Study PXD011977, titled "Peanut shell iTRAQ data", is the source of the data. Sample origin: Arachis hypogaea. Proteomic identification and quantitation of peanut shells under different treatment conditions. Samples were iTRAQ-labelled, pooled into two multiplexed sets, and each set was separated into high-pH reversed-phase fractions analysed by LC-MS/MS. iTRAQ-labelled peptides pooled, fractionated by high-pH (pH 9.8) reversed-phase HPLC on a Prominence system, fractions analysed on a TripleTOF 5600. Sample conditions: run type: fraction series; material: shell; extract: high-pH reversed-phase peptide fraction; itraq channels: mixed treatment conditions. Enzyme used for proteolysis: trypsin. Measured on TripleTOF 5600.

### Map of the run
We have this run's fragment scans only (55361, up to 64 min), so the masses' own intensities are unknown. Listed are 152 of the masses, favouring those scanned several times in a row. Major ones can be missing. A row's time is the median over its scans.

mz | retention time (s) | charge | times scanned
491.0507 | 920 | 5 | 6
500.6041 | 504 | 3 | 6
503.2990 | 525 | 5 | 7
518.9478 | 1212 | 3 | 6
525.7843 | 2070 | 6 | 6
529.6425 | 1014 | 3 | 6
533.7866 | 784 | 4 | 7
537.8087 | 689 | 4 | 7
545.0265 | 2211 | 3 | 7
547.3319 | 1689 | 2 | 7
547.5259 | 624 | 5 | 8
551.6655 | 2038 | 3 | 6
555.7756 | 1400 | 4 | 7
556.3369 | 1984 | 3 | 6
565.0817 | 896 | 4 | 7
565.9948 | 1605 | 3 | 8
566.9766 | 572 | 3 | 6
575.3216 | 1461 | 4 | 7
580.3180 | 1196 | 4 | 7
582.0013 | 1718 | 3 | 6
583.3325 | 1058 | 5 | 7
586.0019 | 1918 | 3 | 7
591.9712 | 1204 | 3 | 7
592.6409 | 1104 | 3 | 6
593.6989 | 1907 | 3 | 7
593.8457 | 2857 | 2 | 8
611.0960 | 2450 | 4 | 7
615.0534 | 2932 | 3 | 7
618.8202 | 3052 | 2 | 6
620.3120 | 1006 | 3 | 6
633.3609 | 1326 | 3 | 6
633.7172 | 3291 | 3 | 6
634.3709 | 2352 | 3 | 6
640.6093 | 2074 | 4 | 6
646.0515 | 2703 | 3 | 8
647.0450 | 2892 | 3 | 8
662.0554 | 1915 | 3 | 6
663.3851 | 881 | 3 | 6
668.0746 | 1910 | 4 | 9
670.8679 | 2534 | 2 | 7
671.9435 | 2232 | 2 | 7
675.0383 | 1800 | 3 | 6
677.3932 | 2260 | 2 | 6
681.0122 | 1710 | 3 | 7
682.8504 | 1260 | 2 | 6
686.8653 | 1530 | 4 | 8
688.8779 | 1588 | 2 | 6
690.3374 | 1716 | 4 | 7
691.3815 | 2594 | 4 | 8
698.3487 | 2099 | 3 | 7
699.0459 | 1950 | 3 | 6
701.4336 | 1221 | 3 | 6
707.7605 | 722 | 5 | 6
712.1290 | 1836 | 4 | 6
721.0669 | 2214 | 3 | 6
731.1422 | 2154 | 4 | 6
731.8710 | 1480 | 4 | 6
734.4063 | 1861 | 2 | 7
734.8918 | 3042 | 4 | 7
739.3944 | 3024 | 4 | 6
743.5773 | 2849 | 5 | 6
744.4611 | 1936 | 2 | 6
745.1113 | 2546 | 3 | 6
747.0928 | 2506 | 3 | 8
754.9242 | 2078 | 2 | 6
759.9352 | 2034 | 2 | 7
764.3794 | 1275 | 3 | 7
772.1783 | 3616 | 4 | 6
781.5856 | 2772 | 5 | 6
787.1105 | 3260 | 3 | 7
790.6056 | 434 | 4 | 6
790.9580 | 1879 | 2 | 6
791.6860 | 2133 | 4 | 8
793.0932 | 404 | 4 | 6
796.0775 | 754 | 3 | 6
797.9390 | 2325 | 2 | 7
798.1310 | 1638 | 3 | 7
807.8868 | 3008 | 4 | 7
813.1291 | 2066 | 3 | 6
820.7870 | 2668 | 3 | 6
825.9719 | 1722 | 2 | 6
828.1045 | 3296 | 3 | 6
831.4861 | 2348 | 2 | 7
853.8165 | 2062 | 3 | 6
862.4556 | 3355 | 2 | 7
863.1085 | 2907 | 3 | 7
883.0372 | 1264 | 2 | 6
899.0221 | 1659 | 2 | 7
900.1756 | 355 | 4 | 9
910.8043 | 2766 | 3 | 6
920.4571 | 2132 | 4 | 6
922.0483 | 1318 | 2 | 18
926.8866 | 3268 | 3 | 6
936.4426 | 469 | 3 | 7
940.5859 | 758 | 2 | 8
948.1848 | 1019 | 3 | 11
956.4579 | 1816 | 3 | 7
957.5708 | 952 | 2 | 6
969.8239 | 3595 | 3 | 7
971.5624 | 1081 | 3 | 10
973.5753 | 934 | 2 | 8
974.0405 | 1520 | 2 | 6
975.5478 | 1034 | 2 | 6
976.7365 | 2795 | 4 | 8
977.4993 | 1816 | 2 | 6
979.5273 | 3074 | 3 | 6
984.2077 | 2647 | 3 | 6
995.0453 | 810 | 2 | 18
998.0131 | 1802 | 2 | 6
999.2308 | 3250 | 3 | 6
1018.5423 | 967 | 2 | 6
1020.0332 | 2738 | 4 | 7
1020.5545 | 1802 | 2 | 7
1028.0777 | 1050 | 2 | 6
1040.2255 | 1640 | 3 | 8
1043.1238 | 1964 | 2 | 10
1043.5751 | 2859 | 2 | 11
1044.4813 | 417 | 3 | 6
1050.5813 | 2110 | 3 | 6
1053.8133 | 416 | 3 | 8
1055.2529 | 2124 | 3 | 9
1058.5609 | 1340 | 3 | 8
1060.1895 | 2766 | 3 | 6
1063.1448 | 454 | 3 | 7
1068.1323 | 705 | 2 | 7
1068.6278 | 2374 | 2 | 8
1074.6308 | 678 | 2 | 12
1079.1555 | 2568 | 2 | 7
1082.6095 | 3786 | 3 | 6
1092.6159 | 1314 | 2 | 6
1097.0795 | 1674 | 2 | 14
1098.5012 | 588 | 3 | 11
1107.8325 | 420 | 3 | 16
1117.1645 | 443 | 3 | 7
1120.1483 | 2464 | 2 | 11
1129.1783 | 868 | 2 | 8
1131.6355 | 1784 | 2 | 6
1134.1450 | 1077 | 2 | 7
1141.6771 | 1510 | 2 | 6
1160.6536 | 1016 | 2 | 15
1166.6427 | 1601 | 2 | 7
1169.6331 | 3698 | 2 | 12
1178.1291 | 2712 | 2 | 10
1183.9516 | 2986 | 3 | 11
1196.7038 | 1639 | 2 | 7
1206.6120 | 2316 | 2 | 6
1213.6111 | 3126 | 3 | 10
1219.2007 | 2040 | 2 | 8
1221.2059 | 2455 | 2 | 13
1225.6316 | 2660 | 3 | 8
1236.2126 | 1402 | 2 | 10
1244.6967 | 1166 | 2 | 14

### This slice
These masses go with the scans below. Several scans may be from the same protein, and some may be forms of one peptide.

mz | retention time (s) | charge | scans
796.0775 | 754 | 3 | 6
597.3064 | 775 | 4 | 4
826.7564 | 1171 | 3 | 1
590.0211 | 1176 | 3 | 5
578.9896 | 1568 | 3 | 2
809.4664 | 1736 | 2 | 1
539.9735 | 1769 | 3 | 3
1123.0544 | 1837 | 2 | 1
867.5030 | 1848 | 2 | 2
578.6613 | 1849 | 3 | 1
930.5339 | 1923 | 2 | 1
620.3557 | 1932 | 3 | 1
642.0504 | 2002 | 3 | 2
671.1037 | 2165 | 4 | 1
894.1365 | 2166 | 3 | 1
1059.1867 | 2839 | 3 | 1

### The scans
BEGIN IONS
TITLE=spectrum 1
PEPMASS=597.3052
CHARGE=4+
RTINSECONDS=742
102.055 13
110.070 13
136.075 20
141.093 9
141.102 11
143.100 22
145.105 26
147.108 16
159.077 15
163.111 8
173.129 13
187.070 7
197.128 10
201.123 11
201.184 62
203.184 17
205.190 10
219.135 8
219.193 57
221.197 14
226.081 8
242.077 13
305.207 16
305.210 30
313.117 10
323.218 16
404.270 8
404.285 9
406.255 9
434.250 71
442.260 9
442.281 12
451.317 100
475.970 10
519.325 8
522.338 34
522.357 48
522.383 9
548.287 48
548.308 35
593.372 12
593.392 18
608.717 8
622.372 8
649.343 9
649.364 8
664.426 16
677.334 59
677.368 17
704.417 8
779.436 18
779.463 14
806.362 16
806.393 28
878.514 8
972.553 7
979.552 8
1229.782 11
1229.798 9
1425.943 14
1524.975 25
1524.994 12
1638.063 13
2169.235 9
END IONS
Suggested sequence: (itraq8)-ENEEN(deam)GSASALTVDAAAK(itraq8)
Match probability: 0.75
Other contenders: (itraq8)-ENEENGSASALTVDAAAK(itraq8) as its M+1 isotope (0.15)
Source protein: a variant or close relative of spermidine synthase (Ahy_B05g078290, A0A444Z6Q9)
Peak annotations under the best match: imm(E) = 102.06, tag ion = 305.21, a1 = 406.26, b1 = 434.25, y1 = 451.32, y2 = 522.36, b2 = 548.31, y3 = 593.39, a3 = 649.34, y4 = 664.43, b3 = 677.33, y5 = 779.46, b4 = 806.39, y6 = 878.51

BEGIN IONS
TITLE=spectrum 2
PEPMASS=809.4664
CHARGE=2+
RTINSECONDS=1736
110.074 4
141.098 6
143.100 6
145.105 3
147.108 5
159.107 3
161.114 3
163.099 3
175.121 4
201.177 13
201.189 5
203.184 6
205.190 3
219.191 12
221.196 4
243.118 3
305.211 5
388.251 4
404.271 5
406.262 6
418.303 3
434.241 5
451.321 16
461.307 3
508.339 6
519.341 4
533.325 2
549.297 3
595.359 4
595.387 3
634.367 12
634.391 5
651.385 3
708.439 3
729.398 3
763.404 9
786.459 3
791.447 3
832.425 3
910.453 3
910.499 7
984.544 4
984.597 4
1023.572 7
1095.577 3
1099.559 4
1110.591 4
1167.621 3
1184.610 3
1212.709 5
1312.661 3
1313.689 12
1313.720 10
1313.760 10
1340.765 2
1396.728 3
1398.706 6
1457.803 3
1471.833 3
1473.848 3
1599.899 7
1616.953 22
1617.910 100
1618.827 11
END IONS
Suggested sequence: (itraq8)-TLDEFLSGK(itraq8)
Match probability: 0.99
Other contenders: none
Source protein: Translation elongation factor EF1B beta/delta subunit guanine nucleotide exchange domain-containing protein (Ahy_B03g068326, A0A445A9D0)
Peak annotations: tag ion = 305.21, b1 = 406.26, y1 = 451.32, y2 = 508.34, b2 = 519.34, b3 = 634.37, b4 = 763.40, b5 = 910.50, b6 = 1023.57, b7 = 1110.59, b8 = 1167.62

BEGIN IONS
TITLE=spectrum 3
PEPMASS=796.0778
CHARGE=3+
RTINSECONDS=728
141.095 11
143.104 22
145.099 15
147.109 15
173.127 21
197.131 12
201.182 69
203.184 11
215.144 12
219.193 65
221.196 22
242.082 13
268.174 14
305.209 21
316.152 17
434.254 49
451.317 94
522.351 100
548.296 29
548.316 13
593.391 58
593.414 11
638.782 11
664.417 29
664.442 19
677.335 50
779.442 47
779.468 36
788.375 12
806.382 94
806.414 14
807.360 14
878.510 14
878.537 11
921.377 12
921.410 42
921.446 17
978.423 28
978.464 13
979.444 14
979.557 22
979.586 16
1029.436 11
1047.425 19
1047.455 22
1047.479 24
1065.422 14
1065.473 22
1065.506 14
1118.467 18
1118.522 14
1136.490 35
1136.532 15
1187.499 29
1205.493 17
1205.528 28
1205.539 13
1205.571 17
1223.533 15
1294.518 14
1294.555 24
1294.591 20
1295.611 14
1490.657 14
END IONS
Suggested sequence: (itraq8)-ENEEN(deam)GSASALTVDAAAK(itraq8)
Match probability: 0.99
Other contenders: none
Source protein: a variant or close relative of spermidine synthase (Ahy_B05g078290, A0A444Z6Q9)
Peak annotations: int(TVD) = 316.15, b1 = 434.25, y1 = 451.32, y2 = 522.35, b2 = 548.30, y3 = 593.39, y4 = 664.44, b3 = 677.34, y5 = 779.47, b4-H2O = 788.38, b4 = 806.38, y6 = 878.54, b5 = 921.41, b6 = 978.42, y7 = 979.59, b7-H2O = 1047.46, b7 = 1065.47, b8 = 1136.49, b9-H2O = 1205.53, b9 = 1223.53, b10 = 1294.56

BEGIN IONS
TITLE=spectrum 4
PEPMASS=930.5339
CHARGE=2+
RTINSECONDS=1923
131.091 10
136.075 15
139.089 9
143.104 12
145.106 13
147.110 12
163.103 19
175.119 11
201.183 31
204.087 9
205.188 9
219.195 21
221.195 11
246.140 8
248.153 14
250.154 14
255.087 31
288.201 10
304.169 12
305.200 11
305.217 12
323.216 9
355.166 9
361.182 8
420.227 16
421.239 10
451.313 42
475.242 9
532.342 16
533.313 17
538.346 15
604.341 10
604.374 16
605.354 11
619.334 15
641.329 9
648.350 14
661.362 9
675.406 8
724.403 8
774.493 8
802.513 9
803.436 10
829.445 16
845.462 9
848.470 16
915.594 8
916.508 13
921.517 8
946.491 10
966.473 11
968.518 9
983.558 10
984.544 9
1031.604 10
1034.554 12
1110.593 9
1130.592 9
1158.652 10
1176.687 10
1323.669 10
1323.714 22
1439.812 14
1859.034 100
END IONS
Suggested sequence: (itraq8)-DIAVVLDQYSK(itraq8) as its M+1 isotope
Match probability: 0.80
Other contenders: none
Source protein: uridine/cytidine kinase (Ahy_B01g052006, A0A445ANH8), if the peptide is right
Peak annotations: imm(Y) = 136.08, y1 = 451.31, b2 = 533.31, y2 = 538.35, a5 = 774.49, b5 = 802.51, b6 = 915.59, prec-NH3++ = 921.52, b8 = 1158.65, y10 = 1439.81

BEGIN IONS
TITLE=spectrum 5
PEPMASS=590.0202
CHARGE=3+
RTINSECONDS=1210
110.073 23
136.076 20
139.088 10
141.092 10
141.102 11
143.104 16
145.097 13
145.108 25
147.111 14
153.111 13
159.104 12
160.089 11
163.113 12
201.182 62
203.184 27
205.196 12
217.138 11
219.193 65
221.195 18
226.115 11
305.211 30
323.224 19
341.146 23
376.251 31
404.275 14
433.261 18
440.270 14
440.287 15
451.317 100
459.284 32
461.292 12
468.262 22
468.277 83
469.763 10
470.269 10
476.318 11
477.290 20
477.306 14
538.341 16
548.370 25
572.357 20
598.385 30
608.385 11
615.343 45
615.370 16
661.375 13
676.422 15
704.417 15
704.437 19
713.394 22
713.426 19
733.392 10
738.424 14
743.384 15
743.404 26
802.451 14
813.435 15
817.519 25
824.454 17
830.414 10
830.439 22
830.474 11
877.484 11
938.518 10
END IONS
Suggested sequence: no confident match

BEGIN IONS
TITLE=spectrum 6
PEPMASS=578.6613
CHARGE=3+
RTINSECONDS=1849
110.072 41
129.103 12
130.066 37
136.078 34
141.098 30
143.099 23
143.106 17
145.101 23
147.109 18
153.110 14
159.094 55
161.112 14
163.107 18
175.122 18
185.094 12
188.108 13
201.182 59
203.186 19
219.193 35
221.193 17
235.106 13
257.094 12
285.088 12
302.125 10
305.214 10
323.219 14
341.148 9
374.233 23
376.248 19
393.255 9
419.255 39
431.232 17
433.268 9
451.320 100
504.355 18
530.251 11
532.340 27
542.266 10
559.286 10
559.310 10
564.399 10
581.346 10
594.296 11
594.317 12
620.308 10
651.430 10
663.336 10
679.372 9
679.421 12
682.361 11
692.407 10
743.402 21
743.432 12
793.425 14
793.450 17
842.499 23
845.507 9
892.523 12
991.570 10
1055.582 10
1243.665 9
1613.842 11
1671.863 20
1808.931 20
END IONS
Suggested sequence: (itraq8)-NLFGGVVALQGAQR
Match probability: 0.99
Other contenders: none
Source protein: Pectin acetylesterase (Ahy_B01g056319, A0A445AYI6)
Peak annotations: y1 = 175.12, tag ion = 305.21, b1 = 419.26, y4 = 431.23, b2 = 532.34, y5-NH3 = 542.27, y5 = 559.29, b3 = 679.42, y7 = 743.40, b5 = 793.45, y8 = 842.50, b6 = 892.52, b7 = 991.57, y11 = 1055.58

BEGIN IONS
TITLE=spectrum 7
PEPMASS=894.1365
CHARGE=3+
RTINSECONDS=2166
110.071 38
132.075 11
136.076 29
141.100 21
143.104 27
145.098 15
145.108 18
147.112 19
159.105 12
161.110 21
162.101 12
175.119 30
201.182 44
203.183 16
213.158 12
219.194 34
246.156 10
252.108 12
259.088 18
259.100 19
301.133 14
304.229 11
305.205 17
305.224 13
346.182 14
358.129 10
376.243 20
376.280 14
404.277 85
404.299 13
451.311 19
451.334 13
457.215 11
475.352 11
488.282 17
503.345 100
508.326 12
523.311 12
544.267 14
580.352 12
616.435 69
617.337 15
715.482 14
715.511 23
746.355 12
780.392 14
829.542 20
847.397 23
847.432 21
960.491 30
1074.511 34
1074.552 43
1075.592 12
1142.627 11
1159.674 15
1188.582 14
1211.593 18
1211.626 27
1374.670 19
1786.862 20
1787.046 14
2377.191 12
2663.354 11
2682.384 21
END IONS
Suggested sequence: (itraq8)-VVLVNQDSFYHNLTEEELAR
Match probability: 0.99
Other contenders: none
Source protein: uridine/cytidine kinase (Ahy_B01g052006, A0A445ANH8)
Peak annotations: imm(H) = 110.07, imm(Y) = 136.08, y1 = 175.12, int(VL) = 213.16, y2 = 246.16, int(HN) = 252.11, a1 = 376.28, b1 = 404.28, a2 = 475.35, y4 = 488.28, b2 = 503.35, b3 = 616.44, y5 = 617.34, b4 = 715.51, y6 = 746.36, b5 = 829.54, y7 = 847.43, y8 = 960.49, y9 = 1074.55, b8-NH3 = 1142.63, b8 = 1159.67, y10 = 1211.59, y11 = 1374.67

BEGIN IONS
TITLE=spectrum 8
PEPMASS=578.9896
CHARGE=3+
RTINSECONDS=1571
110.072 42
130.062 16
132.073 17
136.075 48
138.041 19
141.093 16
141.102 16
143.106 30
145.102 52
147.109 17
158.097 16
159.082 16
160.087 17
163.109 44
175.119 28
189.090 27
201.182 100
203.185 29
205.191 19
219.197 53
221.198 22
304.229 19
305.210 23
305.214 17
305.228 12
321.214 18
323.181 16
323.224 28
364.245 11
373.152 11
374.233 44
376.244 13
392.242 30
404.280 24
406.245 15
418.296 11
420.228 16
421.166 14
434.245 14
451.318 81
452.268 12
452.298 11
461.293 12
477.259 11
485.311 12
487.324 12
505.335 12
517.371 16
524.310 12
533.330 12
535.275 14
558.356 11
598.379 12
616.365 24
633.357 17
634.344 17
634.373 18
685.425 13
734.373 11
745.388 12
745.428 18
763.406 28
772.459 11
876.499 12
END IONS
Suggested sequence: (itraq8)-SIEELSSSFK(itraq8)
Match probability: 0.99
Other contenders: none
Source protein: RNA polymerase II subunit B1 CTD phosphatase RPAP2 homolog (Ahy_A02g005742, A0A445E7K8)
Peak annotations: tag ion = 305.21, a1 = 364.25, b1 = 392.24, y1 = 451.32, b2-H2O = 487.32, b2 = 505.34, y2 = 598.38, b3-H2O = 616.37, b3 = 634.37, y3 = 685.43, b4 = 763.41, y4 = 772.46, b5 = 876.50

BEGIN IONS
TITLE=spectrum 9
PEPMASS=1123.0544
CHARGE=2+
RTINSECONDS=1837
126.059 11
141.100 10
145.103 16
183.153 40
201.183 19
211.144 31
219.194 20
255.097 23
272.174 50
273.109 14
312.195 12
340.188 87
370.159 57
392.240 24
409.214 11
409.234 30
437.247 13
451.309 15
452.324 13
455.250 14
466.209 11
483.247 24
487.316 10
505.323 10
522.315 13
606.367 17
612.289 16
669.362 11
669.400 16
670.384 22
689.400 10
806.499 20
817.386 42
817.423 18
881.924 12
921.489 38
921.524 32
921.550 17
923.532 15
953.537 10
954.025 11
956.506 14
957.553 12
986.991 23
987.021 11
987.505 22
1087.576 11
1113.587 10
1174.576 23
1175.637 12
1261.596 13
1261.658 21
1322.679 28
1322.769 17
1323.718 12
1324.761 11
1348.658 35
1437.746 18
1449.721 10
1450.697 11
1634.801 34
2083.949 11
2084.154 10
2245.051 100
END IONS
Suggested sequence: (ac)-TEPIEPSTSSSMSTVFLHPR
Match probability: 0.99
Other contenders: none
Source protein: TBCC domain-containing protein 1 (Ahy_A06g026663, A0A445CL94)
Peak annotations: b2-H2O = 255.10, y2 = 272.17, b2 = 273.11, int(EPI) = 340.19, b3 = 370.16, y3 = 409.23, a4 = 455.25, b4 = 483.25, y4 = 522.32, b5 = 612.29, y16++ = 881.92, y18++ = 986.99, y9 = 1087.58, y11 = 1261.66, y12 = 1348.66, y13 = 1449.72

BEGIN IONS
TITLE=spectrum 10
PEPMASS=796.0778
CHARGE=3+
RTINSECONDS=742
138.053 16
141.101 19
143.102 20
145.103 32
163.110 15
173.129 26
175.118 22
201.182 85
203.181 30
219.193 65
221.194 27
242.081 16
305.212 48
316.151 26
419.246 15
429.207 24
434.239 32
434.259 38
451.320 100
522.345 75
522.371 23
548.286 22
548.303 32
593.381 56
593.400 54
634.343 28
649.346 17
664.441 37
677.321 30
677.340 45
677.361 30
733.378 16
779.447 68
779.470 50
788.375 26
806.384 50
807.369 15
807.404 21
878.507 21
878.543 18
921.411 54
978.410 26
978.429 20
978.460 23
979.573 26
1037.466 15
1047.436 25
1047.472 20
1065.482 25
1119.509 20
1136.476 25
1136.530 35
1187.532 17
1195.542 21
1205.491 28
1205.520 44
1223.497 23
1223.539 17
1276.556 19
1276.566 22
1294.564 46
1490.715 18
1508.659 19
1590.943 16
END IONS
Same precursor as scan 3 and at about the same time. Shared peaks include that scan's b7, b9, b10, y1, y2, y3, y4 and y7.
Suggested sequence: (itraq8)-ENEEN(deam)GSASALTVDAAAK(itraq8)
Match probability: 0.98
Other contenders: none
Source protein: a variant or close relative of spermidine synthase (Ahy_B05g078290, A0A444Z6Q9)
Peak annotations: tag ion = 305.21, int(TVD) = 316.15, b1 = 434.26, y1 = 451.32, y2 = 522.35, b2 = 548.30, y3 = 593.40, a3 = 649.35, y4 = 664.44, b3 = 677.34, y5 = 779.45, b4-H2O = 788.38, b4 = 806.38, b5 = 921.41, b6 = 978.43, y7 = 979.57, a7 = 1037.47, b7-H2O = 1047.44, b7 = 1065.48, a9 = 1195.54, b9-H2O = 1205.52, b9 = 1223.54, b10-H2O = 1276.56, b10 = 1294.56, b12-H2O = 1490.72

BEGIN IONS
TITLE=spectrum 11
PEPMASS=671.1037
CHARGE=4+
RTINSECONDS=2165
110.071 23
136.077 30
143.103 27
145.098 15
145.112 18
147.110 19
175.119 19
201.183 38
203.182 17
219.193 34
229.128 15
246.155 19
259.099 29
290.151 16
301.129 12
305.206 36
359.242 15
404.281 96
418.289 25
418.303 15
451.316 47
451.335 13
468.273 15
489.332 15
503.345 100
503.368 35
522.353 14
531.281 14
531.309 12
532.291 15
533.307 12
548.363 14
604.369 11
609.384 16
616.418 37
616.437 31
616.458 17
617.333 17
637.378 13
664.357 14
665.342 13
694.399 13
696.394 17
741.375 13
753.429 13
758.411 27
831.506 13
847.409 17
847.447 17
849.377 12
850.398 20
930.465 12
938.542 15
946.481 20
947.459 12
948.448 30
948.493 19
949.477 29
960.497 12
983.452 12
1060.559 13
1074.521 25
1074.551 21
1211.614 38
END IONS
Suggested sequence: (itraq8)-VVLVNQDSFYHNLTEEELAR as its M+1 isotope
Match probability: 0.95
Other contenders: none
Source protein: uridine/cytidine kinase (Ahy_B01g052006, A0A445ANH8)
Peak annotations: imm(H) = 110.07, imm(Y) = 136.08, y1 = 175.12, y2-NH3 = 229.13, y2 = 246.16, y3 = 359.24, b1 = 404.28, b2 = 503.35, b3 = 616.44, y5 = 617.33, y7 = 847.41, y8 = 960.50, y16++ = 983.45, y9 = 1074.55, y10 = 1211.61

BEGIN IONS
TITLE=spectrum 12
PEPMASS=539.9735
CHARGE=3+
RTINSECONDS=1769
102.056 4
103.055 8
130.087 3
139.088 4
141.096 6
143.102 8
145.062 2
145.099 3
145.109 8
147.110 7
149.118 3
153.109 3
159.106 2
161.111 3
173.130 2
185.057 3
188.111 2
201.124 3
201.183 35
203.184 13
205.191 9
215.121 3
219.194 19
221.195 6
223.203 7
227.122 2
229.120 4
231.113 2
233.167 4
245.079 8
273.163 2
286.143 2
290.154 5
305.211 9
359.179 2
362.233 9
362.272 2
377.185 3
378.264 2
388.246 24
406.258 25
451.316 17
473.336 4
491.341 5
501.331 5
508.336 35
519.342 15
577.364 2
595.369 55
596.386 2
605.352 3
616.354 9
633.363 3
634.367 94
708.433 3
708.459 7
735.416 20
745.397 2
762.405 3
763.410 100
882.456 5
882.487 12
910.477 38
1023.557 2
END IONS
The same neutral mass as scan 2, in a different charge state. Recurring here: scan 2's b1, b2, b3, b4, b6, y1 and y2.
Suggested sequence: (itraq8)-TLDEFLSGK(itraq8)
Match probability: 0.99
Other contenders: none
Source protein: Translation elongation factor EF1B beta/delta subunit guanine nucleotide exchange domain-containing protein (Ahy_B03g068326, A0A445A9D0)
Peak annotations: imm(E) = 102.06, int(SG) = 145.06, int(LS) = 201.12, int(LD) = 229.12, tag ion = 305.21, a1 = 378.26, b1 = 406.26, y1 = 451.32, b2-H2O = 501.33, y2 = 508.34, b2 = 519.34, y3-H2O = 577.36, y3 = 595.37, b3-H2O = 616.35, b3 = 634.37, y4 = 708.46, a4 = 735.42, b4-H2O = 745.40, b4 = 763.41, a5 = 882.49, b5 = 910.48, b6 = 1023.56

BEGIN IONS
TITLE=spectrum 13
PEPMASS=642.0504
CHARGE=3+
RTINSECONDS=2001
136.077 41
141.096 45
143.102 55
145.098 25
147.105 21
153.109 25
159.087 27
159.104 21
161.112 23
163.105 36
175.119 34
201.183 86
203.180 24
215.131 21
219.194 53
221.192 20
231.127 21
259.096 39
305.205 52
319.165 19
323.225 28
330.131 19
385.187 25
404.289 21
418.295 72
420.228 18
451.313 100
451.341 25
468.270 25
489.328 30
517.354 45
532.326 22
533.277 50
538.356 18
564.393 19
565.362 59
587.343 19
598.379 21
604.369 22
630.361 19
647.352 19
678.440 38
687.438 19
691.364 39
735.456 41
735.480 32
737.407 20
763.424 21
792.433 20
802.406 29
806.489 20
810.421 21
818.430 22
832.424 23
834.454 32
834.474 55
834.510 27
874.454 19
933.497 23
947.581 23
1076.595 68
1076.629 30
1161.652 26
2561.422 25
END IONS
Suggested sequence: (itraq8)-IVTSEIEIGLNK(itraq8)
Match probability: 0.98
Other contenders: none
Source protein: uridine/cytidine kinase (Ahy_B01g052006, A0A445ANH8)
Peak annotations: b1 = 418.30, y1 = 451.31, b2 = 517.35, y2 = 565.36, y3 = 678.44, b4-H2O = 687.44, y4 = 735.46, a5 = 806.49, b5 = 834.47, b6 = 947.58, b7 = 1076.63

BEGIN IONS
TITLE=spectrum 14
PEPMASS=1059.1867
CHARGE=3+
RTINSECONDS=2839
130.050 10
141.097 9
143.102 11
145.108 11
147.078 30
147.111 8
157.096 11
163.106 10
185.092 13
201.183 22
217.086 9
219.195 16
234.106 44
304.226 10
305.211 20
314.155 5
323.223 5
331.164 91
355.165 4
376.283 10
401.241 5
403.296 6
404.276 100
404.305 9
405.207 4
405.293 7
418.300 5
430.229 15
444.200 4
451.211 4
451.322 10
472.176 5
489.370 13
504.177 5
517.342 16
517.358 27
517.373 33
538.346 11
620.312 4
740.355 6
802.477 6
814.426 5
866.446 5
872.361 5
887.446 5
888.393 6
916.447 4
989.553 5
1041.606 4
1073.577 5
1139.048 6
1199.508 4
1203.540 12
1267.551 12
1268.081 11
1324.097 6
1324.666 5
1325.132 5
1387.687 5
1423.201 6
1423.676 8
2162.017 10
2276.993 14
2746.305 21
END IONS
Suggested sequence: (itraq8)-VIPGMGEFGDRYFGTDDDEQLVVPSQ
Match probability: 0.99
Other contenders: none
Source protein: uridine/cytidine kinase (Ahy_B01g052006, A0A445ANH8)
Peak annotations: y1-NH3 = 130.05, y1 = 147.08, int(PS-CO) = 157.10, int(PS) = 185.09, y2-NH3 = 217.09, y2 = 234.11, tag ion = 305.21, y3 = 331.16, a1 = 376.28, b1 = 404.28, y4 = 430.23, a2 = 489.37, b2 = 517.36, b5 = 802.48, b13++ = 887.45, b18++ = 1139.05, b19++ = 1203.54, b20++ = 1267.55, b21++ = 1324.10, b23++ = 1423.20, b17 = 2162.02, b22 = 2746.31

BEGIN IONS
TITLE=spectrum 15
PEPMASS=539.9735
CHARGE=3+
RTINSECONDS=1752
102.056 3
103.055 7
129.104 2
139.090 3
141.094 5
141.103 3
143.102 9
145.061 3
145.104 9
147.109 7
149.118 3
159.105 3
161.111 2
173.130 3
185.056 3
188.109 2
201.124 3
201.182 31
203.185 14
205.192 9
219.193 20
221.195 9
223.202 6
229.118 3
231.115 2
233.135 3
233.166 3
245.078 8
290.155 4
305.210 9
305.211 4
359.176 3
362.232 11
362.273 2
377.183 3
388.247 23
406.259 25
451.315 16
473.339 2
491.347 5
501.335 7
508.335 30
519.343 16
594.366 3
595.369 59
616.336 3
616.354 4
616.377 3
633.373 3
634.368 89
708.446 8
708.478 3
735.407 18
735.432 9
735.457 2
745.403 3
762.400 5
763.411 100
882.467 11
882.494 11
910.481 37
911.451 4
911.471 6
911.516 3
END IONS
Same precursor as scan 12 and at about the same time. Shared peaks include scan 12's b2, b3, b4, b5, y1, y2, y3 and y4.
Suggested sequence: (itraq8)-TLDEFLSGK(itraq8)
Match probability: 0.99
Other contenders: none
Source protein: Translation elongation factor EF1B beta/delta subunit guanine nucleotide exchange domain-containing protein (Ahy_B03g068326, A0A445A9D0)
Peak annotations: int(SG) = 145.06, int(LS) = 201.12, int(LD) = 229.12, tag ion = 305.21, b1 = 406.26, y1 = 451.32, a2 = 491.35, b2-H2O = 501.34, y2 = 508.34, b2 = 519.34, y3 = 595.37, b3-H2O = 616.35, b3 = 634.37, y4 = 708.45, b4-H2O = 745.40, b4 = 763.41, b5 = 910.48

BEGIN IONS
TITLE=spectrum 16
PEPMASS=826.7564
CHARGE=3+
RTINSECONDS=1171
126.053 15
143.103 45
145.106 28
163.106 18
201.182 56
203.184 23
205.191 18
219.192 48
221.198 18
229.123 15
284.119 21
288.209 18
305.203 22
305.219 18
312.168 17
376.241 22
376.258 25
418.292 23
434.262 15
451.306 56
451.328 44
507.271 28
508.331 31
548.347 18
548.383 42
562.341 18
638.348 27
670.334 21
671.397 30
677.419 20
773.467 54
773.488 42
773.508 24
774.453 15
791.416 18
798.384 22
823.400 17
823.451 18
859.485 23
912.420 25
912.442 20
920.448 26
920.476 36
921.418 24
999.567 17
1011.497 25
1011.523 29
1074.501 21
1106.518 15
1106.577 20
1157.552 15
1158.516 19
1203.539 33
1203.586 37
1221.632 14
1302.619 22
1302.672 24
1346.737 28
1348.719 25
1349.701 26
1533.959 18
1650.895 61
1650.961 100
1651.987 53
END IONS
Suggested sequence: (itraq8)-SDYQNVM(ox)VFQSSTYGK(itraq8)
Match probability: 0.90
Other contenders: none
Source protein: spermidine synthase (Ahy_B05g078290, A0A444Z6Q9)
Peak annotations: y1 = 451.31, b2 = 507.27, y2 = 508.33, b3 = 670.33, y3 = 671.40, b4 = 798.38, y5 = 859.49, b5 = 912.44, b6 = 1011.50, b7 = 1158.52, y8 = 1221.63, y9-H2O = 1302.67

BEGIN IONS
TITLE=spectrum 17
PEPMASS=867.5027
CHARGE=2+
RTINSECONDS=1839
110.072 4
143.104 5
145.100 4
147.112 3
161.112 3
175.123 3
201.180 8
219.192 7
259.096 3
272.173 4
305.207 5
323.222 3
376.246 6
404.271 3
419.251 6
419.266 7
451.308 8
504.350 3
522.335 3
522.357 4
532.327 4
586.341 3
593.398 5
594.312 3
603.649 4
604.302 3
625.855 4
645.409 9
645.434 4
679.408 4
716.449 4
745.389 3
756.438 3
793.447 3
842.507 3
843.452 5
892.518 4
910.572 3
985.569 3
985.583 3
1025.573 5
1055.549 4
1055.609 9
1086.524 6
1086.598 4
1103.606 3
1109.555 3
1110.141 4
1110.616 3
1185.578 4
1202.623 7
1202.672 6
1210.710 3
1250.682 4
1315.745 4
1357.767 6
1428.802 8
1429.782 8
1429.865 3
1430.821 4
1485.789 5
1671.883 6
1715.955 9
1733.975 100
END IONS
The same neutral mass as scan 6, in a different charge state and at about the same time. Shared peaks include scan 6's b1, b3, b5 and b6.
Suggested sequence: (itraq8)-NLFGGVVALQGAQR
Match probability: 0.90
Other contenders: none
Source protein: Pectin acetylesterase (Ahy_B01g056319, A0A445AYI6)
Peak annotations: b1 = 419.25, a2 = 504.35, b3 = 679.41, b5 = 793.45, b6 = 892.52, y11 = 1055.61, y12 = 1202.67, y13 = 1315.75

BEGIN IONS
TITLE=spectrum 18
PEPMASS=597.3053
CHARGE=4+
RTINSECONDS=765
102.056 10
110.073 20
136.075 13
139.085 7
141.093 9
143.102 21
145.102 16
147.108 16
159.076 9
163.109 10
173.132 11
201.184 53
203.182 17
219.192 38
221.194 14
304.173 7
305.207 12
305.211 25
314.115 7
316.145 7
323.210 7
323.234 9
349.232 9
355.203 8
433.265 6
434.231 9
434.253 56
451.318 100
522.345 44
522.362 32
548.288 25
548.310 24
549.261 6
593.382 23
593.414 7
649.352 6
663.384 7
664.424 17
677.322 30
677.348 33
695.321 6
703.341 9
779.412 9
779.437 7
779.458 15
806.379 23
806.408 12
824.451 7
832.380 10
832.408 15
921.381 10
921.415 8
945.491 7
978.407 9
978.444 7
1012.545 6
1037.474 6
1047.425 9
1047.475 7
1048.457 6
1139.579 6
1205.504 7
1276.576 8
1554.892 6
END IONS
Same neutral mass as scan 3, in a different charge state. Recurring here: that scan's b3, b4, b5, b6, y1, y2, y3 and y5.
Suggested sequence: (itraq8)-ENEEN(deam)GSASALTVDAAAK(itraq8)
Match probability: 0.98
Other contenders: none
Source protein: a variant or close relative of spermidine synthase (Ahy_B05g078290, A0A444Z6Q9)
Peak annotations: imm(E) = 102.06, tag ion = 305.21, b1 = 434.25, y1 = 451.32, y2 = 522.36, b2 = 548.29, y3 = 593.38, a3 = 649.35, y4 = 664.42, b3 = 677.35, y5 = 779.46, b4 = 806.38, b5 = 921.42, b6 = 978.44, b7-NH3 = 1048.46, b9-H2O = 1205.50, b10-H2O = 1276.58

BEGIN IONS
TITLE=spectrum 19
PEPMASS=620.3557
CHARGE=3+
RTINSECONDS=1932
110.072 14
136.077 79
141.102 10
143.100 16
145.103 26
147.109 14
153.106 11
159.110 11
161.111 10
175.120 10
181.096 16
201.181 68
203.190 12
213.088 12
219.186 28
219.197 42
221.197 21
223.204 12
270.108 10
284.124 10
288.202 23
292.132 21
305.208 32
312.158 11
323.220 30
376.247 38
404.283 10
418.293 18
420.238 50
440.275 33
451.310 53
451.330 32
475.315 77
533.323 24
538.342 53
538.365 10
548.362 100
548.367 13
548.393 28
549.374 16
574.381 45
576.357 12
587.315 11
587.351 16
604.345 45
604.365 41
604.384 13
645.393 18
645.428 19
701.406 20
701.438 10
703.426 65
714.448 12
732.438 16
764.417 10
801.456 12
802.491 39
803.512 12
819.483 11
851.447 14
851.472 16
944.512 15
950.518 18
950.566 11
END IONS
Suggested sequence: (itraq8)-DIAVVLDQYSK(itraq8)
Match probability: 0.99
Other contenders: none
Source protein: uridine/cytidine kinase (Ahy_B01g052006, A0A445ANH8)
Peak annotations: imm(Y) = 136.08, b1 = 420.24, y1 = 451.31, b2 = 533.32, y2 = 538.34, a3 = 576.36, b3 = 604.37, y3 = 701.41, b4 = 703.43, b5 = 802.49, y5 = 944.51

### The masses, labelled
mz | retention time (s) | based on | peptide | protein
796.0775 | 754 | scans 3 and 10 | (itraq8)-ENEEN(deam)GSASALTVDAAAK(itraq8) | a variant or close relative of spermidine synthase (A0A444Z6Q9)
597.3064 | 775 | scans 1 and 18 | (itraq8)-ENEEN(deam)GSASALTVDAAAK(itraq8) | a variant or close relative of spermidine synthase (A0A444Z6Q9)
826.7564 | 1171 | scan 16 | (itraq8)-SDYQNVM(ox)VFQSSTYGK(itraq8) | spermidine synthase (A0A444Z6Q9)
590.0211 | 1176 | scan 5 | not assigned | -
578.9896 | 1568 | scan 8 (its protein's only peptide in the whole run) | (itraq8)-SIEELSSSFK(itraq8) | RNA polymerase II subunit B1 CTD phosphatase RPAP2 homolog (A0A445E7K8) (rests on one peptide)
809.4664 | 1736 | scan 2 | (itraq8)-TLDEFLSGK(itraq8) | Translation elongation factor EF1B beta/delta subunit guanine nucleotide exchange domain-containing protein (A0A445A9D0)
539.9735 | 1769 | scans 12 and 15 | (itraq8)-TLDEFLSGK(itraq8) | Translation elongation factor EF1B beta/delta subunit guanine nucleotide exchange domain-containing protein (A0A445A9D0)
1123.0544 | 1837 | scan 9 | (ac)-TEPIEPSTSSSMSTVFLHPR | TBCC domain-containing protein 1 (A0A445CL94)
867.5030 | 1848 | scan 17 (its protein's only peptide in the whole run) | (itraq8)-NLFGGVVALQGAQR | Pectin acetylesterase (A0A445AYI6) (rests on one peptide)
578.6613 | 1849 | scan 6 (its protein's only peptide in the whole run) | (itraq8)-NLFGGVVALQGAQR | Pectin acetylesterase (A0A445AYI6) (rests on one peptide)
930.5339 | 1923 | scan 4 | (itraq8)-DIAVVLDQYSK(itraq8) as its M+1 isotope (uncertain) | uridine/cytidine kinase (A0A445ANH8), if the peptide is right
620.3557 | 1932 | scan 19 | (itraq8)-DIAVVLDQYSK(itraq8) | uridine/cytidine kinase (A0A445ANH8)
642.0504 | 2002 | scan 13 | (itraq8)-IVTSEIEIGLNK(itraq8) | uridine/cytidine kinase (A0A445ANH8)
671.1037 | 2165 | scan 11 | (itraq8)-VVLVNQDSFYHNLTEEELAR as its M+1 isotope | uridine/cytidine kinase (A0A445ANH8)
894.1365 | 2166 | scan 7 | (itraq8)-VVLVNQDSFYHNLTEEELAR | uridine/cytidine kinase (A0A445ANH8)
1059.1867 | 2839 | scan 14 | (itraq8)-VIPGMGEFGDRYFGTDDDEQLVVPSQ | uridine/cytidine kinase (A0A445ANH8)

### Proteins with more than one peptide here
- Scans 1, 3, 10, 16 and 18: 2 peptides of spermidine synthase (Ahy_B05g078290, A0A444Z6Q9) or of its close relatives.
- Scans 7, 11, 13, 14 and 19: 4 peptides of uridine/cytidine kinase (Ahy_B01g052006, A0A445ANH8). These scans cover residues 157-176, 289-299, 530-541 and 545-570 of its 570 residues. Scan 4 may belong here too.